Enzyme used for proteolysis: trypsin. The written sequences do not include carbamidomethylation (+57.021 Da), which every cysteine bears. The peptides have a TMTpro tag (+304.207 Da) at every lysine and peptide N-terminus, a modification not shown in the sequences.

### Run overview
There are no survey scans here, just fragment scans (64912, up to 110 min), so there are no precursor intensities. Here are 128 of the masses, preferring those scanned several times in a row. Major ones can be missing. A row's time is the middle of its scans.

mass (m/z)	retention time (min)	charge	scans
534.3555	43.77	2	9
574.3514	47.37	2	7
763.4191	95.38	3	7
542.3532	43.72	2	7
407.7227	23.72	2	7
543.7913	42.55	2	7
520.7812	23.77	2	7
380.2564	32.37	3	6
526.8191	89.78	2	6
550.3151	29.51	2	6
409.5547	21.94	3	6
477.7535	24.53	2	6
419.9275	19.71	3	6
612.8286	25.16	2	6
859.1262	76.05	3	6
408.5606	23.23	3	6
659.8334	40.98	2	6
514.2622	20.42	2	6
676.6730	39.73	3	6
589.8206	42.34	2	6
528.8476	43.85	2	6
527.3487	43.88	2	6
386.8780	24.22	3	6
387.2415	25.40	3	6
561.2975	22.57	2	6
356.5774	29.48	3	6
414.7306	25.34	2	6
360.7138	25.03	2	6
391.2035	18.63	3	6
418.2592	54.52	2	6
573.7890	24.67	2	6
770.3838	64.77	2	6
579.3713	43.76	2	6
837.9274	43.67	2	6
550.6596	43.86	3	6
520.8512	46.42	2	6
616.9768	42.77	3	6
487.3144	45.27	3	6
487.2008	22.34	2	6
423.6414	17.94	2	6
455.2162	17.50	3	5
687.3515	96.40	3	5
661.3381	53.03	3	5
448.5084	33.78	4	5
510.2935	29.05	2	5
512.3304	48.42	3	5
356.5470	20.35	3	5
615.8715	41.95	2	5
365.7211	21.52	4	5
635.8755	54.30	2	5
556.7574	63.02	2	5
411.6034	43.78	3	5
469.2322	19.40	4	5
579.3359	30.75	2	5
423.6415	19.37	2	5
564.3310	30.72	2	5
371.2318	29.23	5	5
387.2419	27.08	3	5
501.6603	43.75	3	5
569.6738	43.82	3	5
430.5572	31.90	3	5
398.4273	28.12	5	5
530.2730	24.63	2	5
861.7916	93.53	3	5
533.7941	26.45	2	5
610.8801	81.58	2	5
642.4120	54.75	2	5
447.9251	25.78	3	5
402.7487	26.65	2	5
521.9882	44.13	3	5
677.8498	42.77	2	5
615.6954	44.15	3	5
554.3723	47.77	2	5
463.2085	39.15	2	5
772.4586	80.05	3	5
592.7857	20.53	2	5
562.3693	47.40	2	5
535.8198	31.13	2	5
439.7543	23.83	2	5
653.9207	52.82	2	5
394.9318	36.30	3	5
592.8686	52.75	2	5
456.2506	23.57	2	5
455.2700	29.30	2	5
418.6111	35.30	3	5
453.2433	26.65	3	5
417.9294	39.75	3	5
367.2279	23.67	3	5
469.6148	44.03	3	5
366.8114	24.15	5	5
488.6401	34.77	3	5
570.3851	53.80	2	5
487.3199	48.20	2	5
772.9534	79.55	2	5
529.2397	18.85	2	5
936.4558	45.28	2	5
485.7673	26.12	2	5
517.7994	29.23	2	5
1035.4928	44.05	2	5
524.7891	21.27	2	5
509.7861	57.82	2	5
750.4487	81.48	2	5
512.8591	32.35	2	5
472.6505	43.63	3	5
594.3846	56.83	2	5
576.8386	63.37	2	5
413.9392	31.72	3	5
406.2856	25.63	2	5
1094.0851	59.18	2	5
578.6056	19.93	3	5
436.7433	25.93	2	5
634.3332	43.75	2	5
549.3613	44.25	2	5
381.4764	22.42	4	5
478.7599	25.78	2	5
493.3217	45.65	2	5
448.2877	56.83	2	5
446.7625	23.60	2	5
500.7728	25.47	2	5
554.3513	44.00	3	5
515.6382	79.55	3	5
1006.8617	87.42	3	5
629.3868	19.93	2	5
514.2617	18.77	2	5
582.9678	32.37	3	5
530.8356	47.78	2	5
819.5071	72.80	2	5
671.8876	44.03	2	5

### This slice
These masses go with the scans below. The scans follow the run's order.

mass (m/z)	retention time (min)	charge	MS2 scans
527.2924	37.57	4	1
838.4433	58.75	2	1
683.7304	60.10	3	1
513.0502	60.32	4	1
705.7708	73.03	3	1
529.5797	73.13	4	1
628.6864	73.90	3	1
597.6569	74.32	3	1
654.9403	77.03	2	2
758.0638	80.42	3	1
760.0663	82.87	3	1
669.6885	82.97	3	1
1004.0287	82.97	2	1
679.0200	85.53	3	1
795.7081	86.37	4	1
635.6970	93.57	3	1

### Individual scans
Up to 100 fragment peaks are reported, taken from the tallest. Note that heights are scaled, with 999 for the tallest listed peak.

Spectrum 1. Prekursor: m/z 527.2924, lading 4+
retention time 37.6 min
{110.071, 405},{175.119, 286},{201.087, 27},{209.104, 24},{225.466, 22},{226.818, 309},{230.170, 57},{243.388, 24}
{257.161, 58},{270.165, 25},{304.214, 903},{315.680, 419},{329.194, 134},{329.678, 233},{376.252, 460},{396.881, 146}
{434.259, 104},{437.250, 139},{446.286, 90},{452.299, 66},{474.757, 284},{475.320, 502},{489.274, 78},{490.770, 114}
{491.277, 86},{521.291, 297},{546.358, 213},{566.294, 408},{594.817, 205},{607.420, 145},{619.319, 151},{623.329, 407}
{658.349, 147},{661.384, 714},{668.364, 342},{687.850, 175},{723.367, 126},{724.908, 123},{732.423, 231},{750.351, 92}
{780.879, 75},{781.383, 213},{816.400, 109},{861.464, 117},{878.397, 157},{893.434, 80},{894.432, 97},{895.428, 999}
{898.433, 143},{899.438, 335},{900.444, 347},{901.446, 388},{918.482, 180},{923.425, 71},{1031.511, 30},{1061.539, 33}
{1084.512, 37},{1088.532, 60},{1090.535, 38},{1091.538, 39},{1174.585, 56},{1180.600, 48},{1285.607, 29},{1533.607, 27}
Fragment assignments: 110.071 -> imm(H), 175.119 -> y1, 304.214 -> y2^2, 329.678 -> b3^2, 434.259 -> b1, 521.291 -> b2, 607.420 -> y2, 658.349 -> b3, 668.364 -> y9^2, 724.908 -> y10^2
Proposed peptides: {"ESHLNGEAEVEKR": "95%"}
Probable co-eluting peptide: AVADAEGHAEEDKR [z=4] - 475.320 -> b2, 546.358 -> b3, 661.384 -> b4, 732.423 -> b5, 861.464 -> b6, 918.482 -> b7

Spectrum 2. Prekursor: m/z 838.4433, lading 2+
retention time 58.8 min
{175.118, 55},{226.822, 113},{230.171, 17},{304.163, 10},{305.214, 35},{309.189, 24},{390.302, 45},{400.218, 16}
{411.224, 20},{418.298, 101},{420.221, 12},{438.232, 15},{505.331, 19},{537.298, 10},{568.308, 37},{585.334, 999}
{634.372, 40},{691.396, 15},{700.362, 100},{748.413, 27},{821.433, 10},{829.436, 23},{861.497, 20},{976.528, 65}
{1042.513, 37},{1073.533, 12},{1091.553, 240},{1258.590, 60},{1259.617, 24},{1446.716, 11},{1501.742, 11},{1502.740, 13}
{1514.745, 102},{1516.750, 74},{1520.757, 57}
Fragment assignments: 175.118 -> y1, 304.163 -> y2, 305.214 -> intact tag, 390.302 -> a1, 400.218 -> y3-17, 411.224 -> int. PALE, 418.298 -> b1, 505.331 -> b2, 568.308 -> y5-17, 585.334 -> y5, 634.372 -> b3, 691.396 -> b4, 700.362 -> y6, 748.413 -> b5, 829.436 -> prec-18^2, 861.497 -> b6, 976.528 -> b7, 1042.513 -> y10, 1073.533 -> b8-18, 1091.553 -> b8, 1258.590 -> y12
Proposed peptides: {"ISEGGIDDPALER": "99%"}

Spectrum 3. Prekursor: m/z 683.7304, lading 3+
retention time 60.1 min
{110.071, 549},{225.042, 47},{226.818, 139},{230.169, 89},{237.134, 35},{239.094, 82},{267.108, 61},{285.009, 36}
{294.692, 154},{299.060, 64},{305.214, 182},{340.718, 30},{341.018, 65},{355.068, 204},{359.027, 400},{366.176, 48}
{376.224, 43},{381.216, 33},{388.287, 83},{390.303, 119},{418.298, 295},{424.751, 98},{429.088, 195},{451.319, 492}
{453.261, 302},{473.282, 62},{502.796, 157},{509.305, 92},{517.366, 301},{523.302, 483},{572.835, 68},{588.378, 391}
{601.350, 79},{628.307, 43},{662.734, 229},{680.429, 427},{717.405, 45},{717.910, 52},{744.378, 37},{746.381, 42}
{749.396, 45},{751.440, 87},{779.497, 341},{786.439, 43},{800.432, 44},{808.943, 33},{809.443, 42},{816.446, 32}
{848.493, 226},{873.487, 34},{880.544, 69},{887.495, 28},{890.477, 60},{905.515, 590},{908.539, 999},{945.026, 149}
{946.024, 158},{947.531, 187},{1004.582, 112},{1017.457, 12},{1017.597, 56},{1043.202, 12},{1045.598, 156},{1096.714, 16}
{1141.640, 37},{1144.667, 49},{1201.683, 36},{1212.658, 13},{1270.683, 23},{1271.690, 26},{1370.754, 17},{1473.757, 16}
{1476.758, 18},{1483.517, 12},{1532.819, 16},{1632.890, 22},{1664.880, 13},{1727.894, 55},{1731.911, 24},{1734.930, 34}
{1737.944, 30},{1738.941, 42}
Fragment assignments: 110.071 -> imm(H), 237.134 -> int. HV, 267.108 -> int. EH, 294.692 -> y2^2, 305.214 -> intact tag, 366.176 -> int. VEH, 376.224 -> y3^2, 390.303 -> a1, 418.298 -> b1, 424.751 -> y4^2, 451.319 -> y1, 453.261 -> y5^2, 502.796 -> y6^2, 517.366 -> b2, 523.302 -> b6^2, 572.835 -> b7^2, 588.378 -> y2, 601.350 -> b8^2, 680.429 -> b3, 751.440 -> y3, 779.497 -> b4, 816.446 -> y11^2, 848.493 -> y4, 880.544 -> a5, 905.515 -> y5, 908.539 -> b5, 1004.582 -> y6, 1017.597 -> a6, 1045.598 -> b6, 1141.640 -> y7, 1144.667 -> b7, 1201.683 -> b8, 1270.683 -> y8, 1271.690 -> y8 M+1, 1532.819 -> y10
Proposed peptides: {"IVYVEHVGPYHK": "99%"}

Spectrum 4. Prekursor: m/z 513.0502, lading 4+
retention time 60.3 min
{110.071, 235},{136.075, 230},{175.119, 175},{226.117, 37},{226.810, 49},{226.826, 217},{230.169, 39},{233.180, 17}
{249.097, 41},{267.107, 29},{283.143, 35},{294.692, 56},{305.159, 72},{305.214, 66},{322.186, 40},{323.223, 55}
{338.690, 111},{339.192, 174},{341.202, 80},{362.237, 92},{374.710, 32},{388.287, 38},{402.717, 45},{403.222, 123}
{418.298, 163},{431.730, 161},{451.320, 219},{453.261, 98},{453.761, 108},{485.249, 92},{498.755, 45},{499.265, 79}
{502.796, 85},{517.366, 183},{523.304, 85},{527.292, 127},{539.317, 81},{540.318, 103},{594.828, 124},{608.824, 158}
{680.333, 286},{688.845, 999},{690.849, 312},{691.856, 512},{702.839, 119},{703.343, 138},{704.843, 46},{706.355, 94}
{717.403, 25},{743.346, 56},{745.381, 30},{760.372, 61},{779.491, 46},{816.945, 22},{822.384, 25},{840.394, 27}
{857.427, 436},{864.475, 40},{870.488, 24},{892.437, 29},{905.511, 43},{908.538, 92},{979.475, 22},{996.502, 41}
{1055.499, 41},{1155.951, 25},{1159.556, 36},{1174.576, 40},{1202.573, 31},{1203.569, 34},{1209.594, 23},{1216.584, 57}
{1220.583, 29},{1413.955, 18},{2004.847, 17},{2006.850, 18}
The same neutral mass as scan 3, at another charge and at about the same time. Shared peaks include scan 3's b4, b5, b6^2, y1, y2^2, y5, y5^2 and y6^2.
Fragment assignments: 110.071 -> imm(H), 136.075 -> imm(Y), 294.692 -> y2^2, 305.214 -> intact tag, 418.298 -> b1, 451.320 -> y1, 453.261 -> y5^2, 453.761 -> y5^2 M+1, 502.796 -> y6^2, 517.366 -> b2, 523.304 -> b6^2, 779.491 -> b4, 905.511 -> y5, 908.538 -> b5
Proposed peptides: {"IVYVEHVGPYHK": "99%"}

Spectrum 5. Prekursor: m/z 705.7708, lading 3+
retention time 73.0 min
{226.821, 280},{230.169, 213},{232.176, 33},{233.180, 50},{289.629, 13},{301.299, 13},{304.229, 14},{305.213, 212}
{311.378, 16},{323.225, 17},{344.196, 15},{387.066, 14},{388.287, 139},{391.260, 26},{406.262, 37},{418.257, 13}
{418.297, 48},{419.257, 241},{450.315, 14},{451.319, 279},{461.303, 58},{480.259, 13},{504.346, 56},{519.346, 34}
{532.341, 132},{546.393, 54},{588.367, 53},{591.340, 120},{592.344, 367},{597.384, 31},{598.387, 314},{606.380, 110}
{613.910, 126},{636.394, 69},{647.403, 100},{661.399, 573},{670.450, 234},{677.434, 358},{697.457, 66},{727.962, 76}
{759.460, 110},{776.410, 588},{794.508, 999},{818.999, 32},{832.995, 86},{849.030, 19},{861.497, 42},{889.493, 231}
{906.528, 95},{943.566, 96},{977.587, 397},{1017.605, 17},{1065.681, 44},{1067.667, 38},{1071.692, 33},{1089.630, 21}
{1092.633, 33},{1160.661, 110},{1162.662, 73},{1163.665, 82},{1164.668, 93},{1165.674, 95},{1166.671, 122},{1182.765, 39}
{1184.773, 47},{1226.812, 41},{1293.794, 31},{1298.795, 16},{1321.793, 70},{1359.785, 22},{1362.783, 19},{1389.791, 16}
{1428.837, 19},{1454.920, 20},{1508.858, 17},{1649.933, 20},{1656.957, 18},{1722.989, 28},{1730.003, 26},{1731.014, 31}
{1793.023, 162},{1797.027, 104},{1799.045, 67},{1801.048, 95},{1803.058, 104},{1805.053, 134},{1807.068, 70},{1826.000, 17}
Fragment assignments: 305.213 -> intact tag, 344.196 -> int. PVF, 391.260 -> a1, 419.257 -> b1, 451.319 -> y1, 504.346 -> a2, 532.341 -> b2, 546.393 -> int. IK, 598.387 -> y2, 613.910 -> y5^2, 661.399 -> b6^2, 670.450 -> y6^2, 697.457 -> y3, 727.962 -> y7^2, 759.460 -> b8^2, 776.410 -> b4, 794.508 -> y4, 832.995 -> b9^2, 849.030 -> y9^2, 861.497 -> a5, 889.493 -> b5, 1226.812 -> y5, 1293.794 -> a6, 1321.793 -> b6, 1454.920 -> y7
Proposed peptides: {"NIEDIKPVFK": "99%"}

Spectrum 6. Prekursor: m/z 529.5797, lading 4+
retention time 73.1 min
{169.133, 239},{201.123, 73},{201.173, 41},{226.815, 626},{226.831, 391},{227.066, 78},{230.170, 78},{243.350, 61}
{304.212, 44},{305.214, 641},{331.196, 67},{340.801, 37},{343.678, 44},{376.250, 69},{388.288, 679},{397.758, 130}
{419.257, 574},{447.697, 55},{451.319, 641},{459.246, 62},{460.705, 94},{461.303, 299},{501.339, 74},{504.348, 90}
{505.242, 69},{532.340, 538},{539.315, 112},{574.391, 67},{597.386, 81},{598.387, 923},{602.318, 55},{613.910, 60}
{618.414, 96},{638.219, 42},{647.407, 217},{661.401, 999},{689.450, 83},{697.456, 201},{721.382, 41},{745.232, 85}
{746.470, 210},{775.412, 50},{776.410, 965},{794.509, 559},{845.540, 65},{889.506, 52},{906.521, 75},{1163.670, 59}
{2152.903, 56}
The same neutral mass as scan 5, at another charge and at about the same time. Recurring here: scan 5's b2, b4, b6^2, y1, y2, y3, y4 and y5^2.
Fragment assignments: 305.214 -> intact tag, 397.758 -> y4^2, 419.257 -> b1, 451.319 -> y1, 504.348 -> a2, 532.340 -> b2, 598.387 -> y2, 613.910 -> y5^2, 661.401 -> b6^2, 697.456 -> y3, 776.410 -> b4, 794.509 -> y4
Proposed peptides: {"NIEDIKPVFK": "99%"}

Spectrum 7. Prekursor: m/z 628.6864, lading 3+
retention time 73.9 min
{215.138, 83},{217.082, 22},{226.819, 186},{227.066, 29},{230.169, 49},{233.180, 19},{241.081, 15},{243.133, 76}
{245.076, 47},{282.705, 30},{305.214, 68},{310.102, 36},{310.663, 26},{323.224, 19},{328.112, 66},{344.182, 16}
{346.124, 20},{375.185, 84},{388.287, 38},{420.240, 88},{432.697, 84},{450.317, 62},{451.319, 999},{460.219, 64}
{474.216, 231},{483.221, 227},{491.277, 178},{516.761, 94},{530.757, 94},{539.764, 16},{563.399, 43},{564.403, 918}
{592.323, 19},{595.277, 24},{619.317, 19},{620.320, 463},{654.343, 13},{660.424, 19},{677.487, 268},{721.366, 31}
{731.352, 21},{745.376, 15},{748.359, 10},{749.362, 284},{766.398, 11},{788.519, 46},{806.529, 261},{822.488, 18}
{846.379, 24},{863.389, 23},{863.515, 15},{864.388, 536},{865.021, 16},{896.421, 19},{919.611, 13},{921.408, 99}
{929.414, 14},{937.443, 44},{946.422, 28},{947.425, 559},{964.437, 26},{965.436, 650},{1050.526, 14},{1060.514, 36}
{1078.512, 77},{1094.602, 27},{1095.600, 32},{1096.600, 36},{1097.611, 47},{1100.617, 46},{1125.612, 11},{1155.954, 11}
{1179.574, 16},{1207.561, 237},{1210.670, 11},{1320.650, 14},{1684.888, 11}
Fragment assignments: 215.138 -> int. TI, 217.082 -> int. DT, 227.066 -> int. ED-18, 243.133 -> int. IE, 245.076 -> int. ED, 282.705 -> y2^2, 305.214 -> intact tag, 328.112 -> int. EDT-18, 344.182 -> int. TIE, 346.124 -> int. EDT, 420.240 -> b1, 451.319 -> y1, 491.277 -> b2, 564.403 -> y2, 592.323 -> a3, 620.320 -> b3, 677.487 -> y3, 721.366 -> a4, 731.352 -> b4-18, 749.362 -> b4, 788.519 -> y4-18, 806.529 -> y4, 846.379 -> b5-18, 864.388 -> b5, 919.611 -> y5, 937.443 -> a6, 947.425 -> b6-18, 965.436 -> b6, 1050.526 -> a7, 1060.514 -> b7-18, 1078.512 -> b7, 1179.574 -> a8, 1207.561 -> b8, 1320.650 -> b9
Proposed peptides: {"DAEEDTIEILK": "99%"}

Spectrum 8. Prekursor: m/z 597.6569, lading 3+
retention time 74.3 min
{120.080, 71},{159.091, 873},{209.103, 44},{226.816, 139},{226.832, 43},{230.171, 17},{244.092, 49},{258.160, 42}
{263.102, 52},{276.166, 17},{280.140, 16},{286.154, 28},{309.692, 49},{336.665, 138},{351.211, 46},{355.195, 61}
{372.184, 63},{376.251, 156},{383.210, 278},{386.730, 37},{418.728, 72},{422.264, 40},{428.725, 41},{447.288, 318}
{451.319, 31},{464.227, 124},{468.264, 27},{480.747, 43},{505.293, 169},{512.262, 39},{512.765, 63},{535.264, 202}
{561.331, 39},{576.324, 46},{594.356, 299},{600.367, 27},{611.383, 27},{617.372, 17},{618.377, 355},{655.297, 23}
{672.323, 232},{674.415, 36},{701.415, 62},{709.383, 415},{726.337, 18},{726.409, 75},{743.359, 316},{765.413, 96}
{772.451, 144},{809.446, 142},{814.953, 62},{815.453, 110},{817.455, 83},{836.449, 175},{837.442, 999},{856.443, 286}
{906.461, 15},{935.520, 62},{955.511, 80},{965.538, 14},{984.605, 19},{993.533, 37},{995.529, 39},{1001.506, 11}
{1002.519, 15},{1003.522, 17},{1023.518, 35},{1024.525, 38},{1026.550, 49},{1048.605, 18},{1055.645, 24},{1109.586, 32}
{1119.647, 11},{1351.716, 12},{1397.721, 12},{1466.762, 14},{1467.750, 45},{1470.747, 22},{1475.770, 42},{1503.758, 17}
Fragment assignments: 276.166 -> y2, 280.140 -> int. AHA, 336.665 -> y6^2, 372.184 -> y7^2, 376.251 -> b1, 428.725 -> y8^2, 464.227 -> y4, 505.293 -> b2, 535.264 -> y5, 576.324 -> prec-64^3, 600.367 -> b3-18, 618.377 -> b3, 655.297 -> y6-17, 672.323 -> y6, 701.415 -> b4-64, 726.337 -> y7-17, 743.359 -> y7, 765.413 -> b4, 772.451 -> b5-64, 836.449 -> b5, 856.443 -> y8, 935.520 -> b6, 955.511 -> y9, 984.605 -> b7-64, 1026.550 -> y10, 1048.605 -> b7, 1055.645 -> b8-64, 1109.586 -> y11-64, 1119.647 -> b8, 1351.716 -> y13-64
Proposed peptides: {"AELM[Oxidation]AVLAHAGMTR": "99%"}

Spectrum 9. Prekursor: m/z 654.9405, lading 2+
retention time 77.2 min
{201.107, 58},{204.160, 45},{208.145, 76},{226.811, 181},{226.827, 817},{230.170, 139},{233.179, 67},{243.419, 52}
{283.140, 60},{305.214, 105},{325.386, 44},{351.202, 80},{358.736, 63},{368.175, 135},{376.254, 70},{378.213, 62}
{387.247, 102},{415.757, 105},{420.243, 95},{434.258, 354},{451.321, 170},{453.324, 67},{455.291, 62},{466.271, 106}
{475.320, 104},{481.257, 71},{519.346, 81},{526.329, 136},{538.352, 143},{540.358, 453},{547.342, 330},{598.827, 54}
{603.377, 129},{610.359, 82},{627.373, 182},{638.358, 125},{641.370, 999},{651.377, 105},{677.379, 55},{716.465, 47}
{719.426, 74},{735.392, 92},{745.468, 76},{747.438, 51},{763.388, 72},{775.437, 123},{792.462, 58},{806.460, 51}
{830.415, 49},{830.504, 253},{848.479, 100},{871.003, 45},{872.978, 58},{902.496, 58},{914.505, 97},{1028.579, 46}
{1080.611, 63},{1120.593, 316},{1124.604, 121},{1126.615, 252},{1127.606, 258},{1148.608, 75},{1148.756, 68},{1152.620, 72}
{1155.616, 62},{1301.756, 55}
Fragment assignments: nothing assigned
Proposed peptides: no peptide assigned

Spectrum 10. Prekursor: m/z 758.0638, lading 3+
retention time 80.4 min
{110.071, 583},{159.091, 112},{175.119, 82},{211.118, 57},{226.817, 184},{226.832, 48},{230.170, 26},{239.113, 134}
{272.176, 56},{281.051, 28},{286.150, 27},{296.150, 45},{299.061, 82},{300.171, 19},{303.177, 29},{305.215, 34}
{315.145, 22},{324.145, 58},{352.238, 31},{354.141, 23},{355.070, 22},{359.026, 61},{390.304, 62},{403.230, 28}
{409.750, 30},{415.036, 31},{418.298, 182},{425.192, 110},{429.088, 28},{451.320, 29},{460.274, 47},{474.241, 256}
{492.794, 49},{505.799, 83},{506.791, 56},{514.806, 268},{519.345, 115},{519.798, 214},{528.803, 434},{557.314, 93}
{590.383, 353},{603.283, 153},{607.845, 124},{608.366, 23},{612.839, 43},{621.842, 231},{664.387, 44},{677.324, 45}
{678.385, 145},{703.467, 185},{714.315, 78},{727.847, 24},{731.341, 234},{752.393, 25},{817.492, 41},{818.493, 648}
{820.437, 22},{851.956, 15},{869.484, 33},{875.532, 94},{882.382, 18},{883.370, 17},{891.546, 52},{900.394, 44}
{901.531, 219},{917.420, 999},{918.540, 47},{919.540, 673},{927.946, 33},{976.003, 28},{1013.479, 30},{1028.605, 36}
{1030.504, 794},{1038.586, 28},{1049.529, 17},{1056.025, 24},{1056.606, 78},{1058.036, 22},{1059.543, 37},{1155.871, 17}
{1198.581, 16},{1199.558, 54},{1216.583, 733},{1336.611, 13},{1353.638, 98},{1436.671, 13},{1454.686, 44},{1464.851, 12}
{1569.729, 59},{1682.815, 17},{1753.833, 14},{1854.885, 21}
Fragment assignments: 110.071 -> imm(H), 159.091 -> imm(W), 175.119 -> y1, 211.118 -> int. TH-28, 239.113 -> int. TH, 272.176 -> int. WI-28, 286.150 -> y2-17, 296.150 -> int. HW-28, 300.171 -> int. WI, 303.177 -> y2, 305.215 -> intact tag, 315.145 -> int. WQ, 324.145 -> int. HW, 354.141 -> int. DTH, 390.304 -> a1, 418.298 -> b1, 425.192 -> int. THW, 474.241 -> y4, 519.345 -> b2, 519.798 -> b7-18^2, 528.803 -> b7^2, 590.383 -> b3, 603.283 -> y5, 612.839 -> b8-18^2, 621.842 -> b8^2, 677.324 -> y10^2, 678.385 -> b9^2, 703.467 -> b4, 714.315 -> y6-17, 727.847 -> y11^2, 731.341 -> y6, 752.393 -> prec-17^3, 818.493 -> b5, 891.546 -> a6, 900.394 -> y7-17, 901.531 -> b6-18, 917.420 -> y7, 919.540 -> b6, 927.946 -> y15^2, 1013.479 -> y8-17, 1028.605 -> a7, 1030.504 -> y8, 1038.586 -> b7-18, 1049.529 -> b15^2, 1056.606 -> b7, 1198.581 -> y9-18, 1199.558 -> y9-17, 1216.583 -> y9, 1336.611 -> y10-17, 1353.638 -> y10, 1436.671 -> y11-18, 1454.686 -> y11, 1569.729 -> y12, 1753.833 -> y14, 1854.885 -> y15
Proposed peptides: {"ITAIDTHWIWQEGNQR": "99%"}

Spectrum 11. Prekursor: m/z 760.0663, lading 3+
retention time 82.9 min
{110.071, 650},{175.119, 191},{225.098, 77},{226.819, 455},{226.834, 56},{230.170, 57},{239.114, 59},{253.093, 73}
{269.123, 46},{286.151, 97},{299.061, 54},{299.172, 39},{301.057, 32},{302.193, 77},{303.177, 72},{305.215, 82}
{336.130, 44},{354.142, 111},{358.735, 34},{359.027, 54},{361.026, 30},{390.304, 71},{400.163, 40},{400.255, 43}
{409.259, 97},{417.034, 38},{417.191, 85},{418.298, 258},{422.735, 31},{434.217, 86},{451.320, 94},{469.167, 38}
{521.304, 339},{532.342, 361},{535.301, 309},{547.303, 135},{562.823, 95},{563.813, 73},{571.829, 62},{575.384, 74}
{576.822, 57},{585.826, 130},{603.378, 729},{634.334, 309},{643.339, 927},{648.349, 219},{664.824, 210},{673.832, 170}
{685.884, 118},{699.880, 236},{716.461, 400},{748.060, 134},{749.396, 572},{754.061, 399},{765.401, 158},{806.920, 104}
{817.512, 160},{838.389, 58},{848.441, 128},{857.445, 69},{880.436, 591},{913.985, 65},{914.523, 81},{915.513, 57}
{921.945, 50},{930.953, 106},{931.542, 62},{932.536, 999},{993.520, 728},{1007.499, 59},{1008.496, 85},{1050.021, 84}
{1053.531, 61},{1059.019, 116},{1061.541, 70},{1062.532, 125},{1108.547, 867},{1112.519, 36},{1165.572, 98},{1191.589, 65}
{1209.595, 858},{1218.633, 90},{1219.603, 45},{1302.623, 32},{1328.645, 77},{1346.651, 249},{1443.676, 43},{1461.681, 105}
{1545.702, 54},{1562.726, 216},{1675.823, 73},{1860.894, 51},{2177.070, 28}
Fragment assignments: 110.071 -> imm(H), 175.119 -> y1, 225.098 -> int. DH-28, 239.114 -> int. HT, 253.093 -> int. DH, 286.151 -> y2-17, 299.172 -> int. NAL, 303.177 -> y2, 305.215 -> intact tag, 336.130 -> int. TDH-18, 354.142 -> int. TDH, 390.304 -> a1, 417.191 -> y3-17, 418.298 -> b1, 434.217 -> y3, 469.167 -> int. DHTD, 532.342 -> b2, 535.301 -> b7^2, 547.303 -> y4, 575.384 -> a3, 576.822 -> b8-18^2, 585.826 -> b8^2, 603.378 -> b3, 634.334 -> b9-18^2, 643.339 -> b9^2, 648.349 -> y5, 664.824 -> y11-18^2, 673.832 -> y11^2, 699.880 -> b10^2, 716.461 -> b4, 749.396 -> y6, 754.061 -> prec-18^3, 765.401 -> b11^2, 806.920 -> b12-18^2, 817.512 -> b5, 857.445 -> b13-18^2, 880.436 -> y7, 913.985 -> b14-18^2, 914.523 -> b6-18, 915.513 -> b6-17, 921.945 -> y16-18^2, 930.953 -> y16^2, 932.536 -> b6, 993.520 -> y8, 1108.547 -> y9, 1191.589 -> y10-18, 1209.595 -> y10, 1328.645 -> y11-18, 1346.651 -> y11, 1443.676 -> y12-18, 1461.681 -> y12, 1545.702 -> y13-17, 1562.726 -> y13, 1675.823 -> y14, 1860.894 -> y16
Proposed peptides: {"INALTDHTDLMTTLMQR": "99%"}

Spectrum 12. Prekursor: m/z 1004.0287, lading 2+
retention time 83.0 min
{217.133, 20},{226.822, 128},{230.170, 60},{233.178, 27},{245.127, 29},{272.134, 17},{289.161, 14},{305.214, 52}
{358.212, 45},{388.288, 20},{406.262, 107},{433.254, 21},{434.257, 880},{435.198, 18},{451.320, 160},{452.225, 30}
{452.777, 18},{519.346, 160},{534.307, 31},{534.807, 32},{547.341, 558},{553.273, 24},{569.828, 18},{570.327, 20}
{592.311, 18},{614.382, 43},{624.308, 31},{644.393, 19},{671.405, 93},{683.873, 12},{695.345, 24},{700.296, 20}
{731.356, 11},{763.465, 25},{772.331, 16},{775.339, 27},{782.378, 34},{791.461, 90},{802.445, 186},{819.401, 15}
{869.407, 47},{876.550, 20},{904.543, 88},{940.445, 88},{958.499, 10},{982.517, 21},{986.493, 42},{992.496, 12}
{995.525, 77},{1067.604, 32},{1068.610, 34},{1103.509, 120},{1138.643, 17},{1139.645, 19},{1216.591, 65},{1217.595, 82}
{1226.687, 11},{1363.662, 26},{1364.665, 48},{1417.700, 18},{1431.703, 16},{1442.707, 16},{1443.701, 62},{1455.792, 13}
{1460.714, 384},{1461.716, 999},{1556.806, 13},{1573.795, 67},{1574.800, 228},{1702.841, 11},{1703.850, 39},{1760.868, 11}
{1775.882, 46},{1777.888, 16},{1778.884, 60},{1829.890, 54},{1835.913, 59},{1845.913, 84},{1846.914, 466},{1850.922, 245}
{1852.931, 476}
Fragment assignments: 217.133 -> int. PF-28, 245.127 -> int. PF, 272.134 -> y3-17, 289.161 -> y3, 305.214 -> intact tag, 358.212 -> int. IPF, 406.262 -> a1, 434.257 -> b1, 435.198 -> y4-17, 452.225 -> y4, 519.346 -> a2, 547.341 -> b2, 553.273 -> y5, 592.311 -> int. PFLYA, 624.308 -> y6, 644.393 -> b3, 695.345 -> y7, 763.465 -> a4, 782.378 -> y8, 791.461 -> b4, 869.407 -> y9, 876.550 -> a5, 904.543 -> b5, 940.445 -> y10, 1067.604 -> b6, 1068.610 -> b6 M+1, 1103.509 -> y11, 1138.643 -> b7, 1139.645 -> b7 M+1, 1216.591 -> y12, 1217.595 -> y12 M+1, 1363.662 -> y13, 1442.707 -> y14-18, 1460.714 -> y14, 1573.795 -> y15
Proposed peptides: {"EIPFLYASSAATYGGR": "99%"}

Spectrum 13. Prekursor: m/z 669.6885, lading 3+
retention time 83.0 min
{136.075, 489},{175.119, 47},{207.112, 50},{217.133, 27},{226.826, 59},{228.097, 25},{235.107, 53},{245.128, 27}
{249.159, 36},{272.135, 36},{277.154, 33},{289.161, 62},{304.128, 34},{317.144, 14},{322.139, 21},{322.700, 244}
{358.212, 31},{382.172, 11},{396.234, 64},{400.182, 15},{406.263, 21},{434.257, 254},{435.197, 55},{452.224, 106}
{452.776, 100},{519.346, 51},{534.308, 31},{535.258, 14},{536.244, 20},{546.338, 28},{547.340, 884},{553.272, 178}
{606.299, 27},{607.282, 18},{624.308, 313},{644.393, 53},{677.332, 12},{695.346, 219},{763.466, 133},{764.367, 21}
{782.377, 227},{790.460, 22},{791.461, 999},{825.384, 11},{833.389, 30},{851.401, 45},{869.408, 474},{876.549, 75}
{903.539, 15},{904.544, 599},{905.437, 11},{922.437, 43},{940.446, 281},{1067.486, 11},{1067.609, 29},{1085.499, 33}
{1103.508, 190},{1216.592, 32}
The same neutral mass as scan 12, at another charge and at about the same time. Recurring here: scan 12's y5, y6, y7, y8, y9, y10, y11 and y12.
Fragment assignments: 136.075 -> imm(Y), 175.119 -> y1, 207.112 -> int. YA-28, 217.133 -> int. PF-28, 235.107 -> int. YA, 245.128 -> int. PF, 249.159 -> int. LY-28, 272.135 -> y3-17, 277.154 -> int. LY, 289.161 -> y3, 304.128 -> int. YAS-18, 317.144 -> int. ASSA, 322.139 -> int. YAS, 358.212 -> int. IPF, 406.263 -> a1, 434.257 -> b1, 435.197 -> y4-17, 452.224 -> y4, 519.346 -> a2, 535.258 -> y5-18, 536.244 -> y5-17, 547.340 -> b2, 553.272 -> y5, 606.299 -> y6-18, 607.282 -> y6-17, 624.308 -> y6, 644.393 -> b3, 677.332 -> y7-18, 695.346 -> y7, 763.466 -> a4, 764.367 -> y8-18, 782.377 -> y8, 791.461 -> b4, 851.401 -> y9-18, 869.408 -> y9, 876.549 -> a5, 904.544 -> b5, 922.437 -> y10-18, 940.446 -> y10, 1067.609 -> b6, 1085.499 -> y11-18, 1103.508 -> y11, 1216.592 -> y12
Proposed peptides: {"EIPFLYASSAATYGGR": "99%"}

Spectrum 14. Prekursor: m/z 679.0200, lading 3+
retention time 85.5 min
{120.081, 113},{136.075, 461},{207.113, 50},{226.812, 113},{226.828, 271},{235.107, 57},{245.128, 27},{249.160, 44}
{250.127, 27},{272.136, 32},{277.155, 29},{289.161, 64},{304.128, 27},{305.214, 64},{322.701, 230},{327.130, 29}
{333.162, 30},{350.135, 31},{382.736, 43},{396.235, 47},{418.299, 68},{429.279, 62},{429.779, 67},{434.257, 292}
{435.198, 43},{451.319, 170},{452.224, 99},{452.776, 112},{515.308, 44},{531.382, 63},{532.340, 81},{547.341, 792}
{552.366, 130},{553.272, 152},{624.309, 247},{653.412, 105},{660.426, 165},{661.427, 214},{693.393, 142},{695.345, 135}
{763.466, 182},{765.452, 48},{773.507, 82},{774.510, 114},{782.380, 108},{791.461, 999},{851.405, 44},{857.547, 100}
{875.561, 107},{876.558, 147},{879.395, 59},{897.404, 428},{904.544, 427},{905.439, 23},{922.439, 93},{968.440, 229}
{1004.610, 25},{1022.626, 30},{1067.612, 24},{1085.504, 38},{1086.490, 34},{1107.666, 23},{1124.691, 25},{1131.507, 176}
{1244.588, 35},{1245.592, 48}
Against scan 13, this peptide measures about 27.99 Da heavier. Recurring here: scan 13's b5, b6, y3, y4, y5, y6, y7 and y8. Shifted by that mass: scan 13's y9 to 897.404, y10 to 968.440, y11 to 1131.507, y12 to 1244.588.
Fragment assignments: 120.081 -> imm(F), 136.075 -> imm(Y), 207.113 -> int. YA-28, 235.107 -> int. YA, 245.128 -> int. PF, 249.160 -> int. LY-28, 272.136 -> y3-17, 277.155 -> int. LY, 289.161 -> y3, 305.214 -> intact tag, 350.135 -> int. YAS[Formyl], 434.257 -> b1, 435.198 -> y4-17, 452.224 -> y4, 547.341 -> b2, 553.272 -> y5, 624.309 -> y6, 695.345 -> y7, 763.466 -> a4, 782.380 -> y8, 791.461 -> b4, 879.395 -> y9-18, 897.404 -> y9, 904.544 -> b5, 968.440 -> y10, 1067.612 -> b6, 1131.507 -> y11, 1244.588 -> y12, 1245.592 -> y12 M+1
Proposed peptides: {"EIPFLYAS[Formyl]SAATYGGR": "85%"}

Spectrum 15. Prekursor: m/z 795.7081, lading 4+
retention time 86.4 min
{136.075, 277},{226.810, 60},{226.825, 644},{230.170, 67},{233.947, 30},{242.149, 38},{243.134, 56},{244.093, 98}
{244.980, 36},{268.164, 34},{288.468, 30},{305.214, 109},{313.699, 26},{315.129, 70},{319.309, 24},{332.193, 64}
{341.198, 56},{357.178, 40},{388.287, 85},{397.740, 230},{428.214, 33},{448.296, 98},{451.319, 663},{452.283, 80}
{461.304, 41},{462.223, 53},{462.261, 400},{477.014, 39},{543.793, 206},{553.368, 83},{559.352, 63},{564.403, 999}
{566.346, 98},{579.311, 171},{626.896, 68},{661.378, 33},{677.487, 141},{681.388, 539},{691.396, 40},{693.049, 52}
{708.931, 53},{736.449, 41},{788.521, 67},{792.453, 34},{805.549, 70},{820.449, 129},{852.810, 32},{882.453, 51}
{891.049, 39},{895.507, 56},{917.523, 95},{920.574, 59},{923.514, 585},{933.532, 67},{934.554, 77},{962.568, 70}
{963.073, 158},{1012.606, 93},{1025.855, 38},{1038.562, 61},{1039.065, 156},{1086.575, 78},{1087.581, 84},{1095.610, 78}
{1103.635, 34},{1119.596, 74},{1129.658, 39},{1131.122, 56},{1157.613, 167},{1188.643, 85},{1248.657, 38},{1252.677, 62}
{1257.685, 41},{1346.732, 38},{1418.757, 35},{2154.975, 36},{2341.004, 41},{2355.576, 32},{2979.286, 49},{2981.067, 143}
Fragment assignments: 136.075 -> imm(Y), 242.149 -> int. QI, 243.134 -> int. IE, 244.093 -> int. NE, 305.214 -> intact tag, 315.129 -> int. ADQ, 357.178 -> int. NEI, 428.214 -> int. NEIA, 451.319 -> y1, 452.283 -> b1, 564.403 -> y2, 677.487 -> y3, 681.388 -> b3, 788.521 -> y4-17, 805.549 -> y4, 920.574 -> y5, 923.514 -> b5, 962.568 -> y12^2, 963.073 -> y12^2 M+1, 1038.562 -> b13^2, 1086.575 -> b6, 1087.581 -> b6 M+1, 1157.613 -> b7
Proposed peptides: {"FTQIEYAVGSKNEIADQILK": "99%"}

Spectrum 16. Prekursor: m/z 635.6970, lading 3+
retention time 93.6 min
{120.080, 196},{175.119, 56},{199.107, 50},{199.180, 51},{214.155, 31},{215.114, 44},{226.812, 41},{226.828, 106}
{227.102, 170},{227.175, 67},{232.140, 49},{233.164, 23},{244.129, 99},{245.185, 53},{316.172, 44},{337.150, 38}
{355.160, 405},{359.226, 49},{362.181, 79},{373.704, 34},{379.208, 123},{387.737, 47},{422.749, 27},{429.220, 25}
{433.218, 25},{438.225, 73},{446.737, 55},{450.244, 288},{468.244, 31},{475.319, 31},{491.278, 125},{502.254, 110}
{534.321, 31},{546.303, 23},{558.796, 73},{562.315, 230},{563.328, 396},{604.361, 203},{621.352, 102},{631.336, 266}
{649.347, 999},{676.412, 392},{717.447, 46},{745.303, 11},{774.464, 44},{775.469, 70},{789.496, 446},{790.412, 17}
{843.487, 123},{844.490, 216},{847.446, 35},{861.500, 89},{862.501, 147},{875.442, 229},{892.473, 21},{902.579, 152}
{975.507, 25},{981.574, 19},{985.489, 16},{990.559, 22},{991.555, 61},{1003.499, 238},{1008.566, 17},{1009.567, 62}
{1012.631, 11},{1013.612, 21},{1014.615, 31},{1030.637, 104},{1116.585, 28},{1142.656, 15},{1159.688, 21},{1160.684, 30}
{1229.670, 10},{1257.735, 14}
Fragment assignments: 120.080 -> imm(F), 175.119 -> y1, 199.107 -> int. PE-28, 199.180 -> int. IL-28, 215.114 -> y2-17, 227.102 -> int. PE, 227.175 -> int. IL, 232.140 -> y2, 337.150 -> int. PEQ-18, 355.160 -> int. PEQ, 362.181 -> y3-17, 379.208 -> y3, 433.218 -> y4-17, 450.244 -> y4, 468.244 -> int. PEQI, 491.278 -> b2, 534.321 -> a3, 546.303 -> y5-17, 562.315 -> b3, 563.328 -> y5, 621.352 -> a4, 631.336 -> b4-18, 649.347 -> b4, 676.412 -> y6, 789.496 -> y7, 847.446 -> a6, 875.442 -> b6, 902.579 -> y8, 975.507 -> a7, 985.489 -> b7-18, 1003.499 -> b7, 1013.612 -> y9-17, 1030.637 -> y9, 1116.585 -> b8, 1142.656 -> y10-17, 1159.688 -> y10, 1160.684 -> y10 M+1, 1229.670 -> b9
Proposed peptides: {"GEASPEQILLLAFGR": "99%"}

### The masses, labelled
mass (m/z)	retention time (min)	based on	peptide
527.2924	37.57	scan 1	ESHLNGEAEVEKR
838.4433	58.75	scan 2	ISEGGIDDPALER
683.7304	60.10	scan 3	IVYVEHVGPYHK
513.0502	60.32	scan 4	IVYVEHVGPYHK
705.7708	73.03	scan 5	NIEDIKPVFK
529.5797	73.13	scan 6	NIEDIKPVFK
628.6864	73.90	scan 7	DAEEDTIEILK
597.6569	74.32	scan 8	AELM[Oxidation]AVLAHAGMTR
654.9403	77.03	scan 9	no label
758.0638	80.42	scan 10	ITAIDTHWIWQEGNQR
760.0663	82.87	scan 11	INALTDHTDLMTTLMQR
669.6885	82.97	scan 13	EIPFLYASSAATYGGR
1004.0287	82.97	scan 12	EIPFLYASSAATYGGR
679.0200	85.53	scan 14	EIPFLYAS[Formyl]SAATYGGR
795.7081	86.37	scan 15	FTQIEYAVGSKNEIADQILK
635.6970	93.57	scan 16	GEASPEQILLLAFGR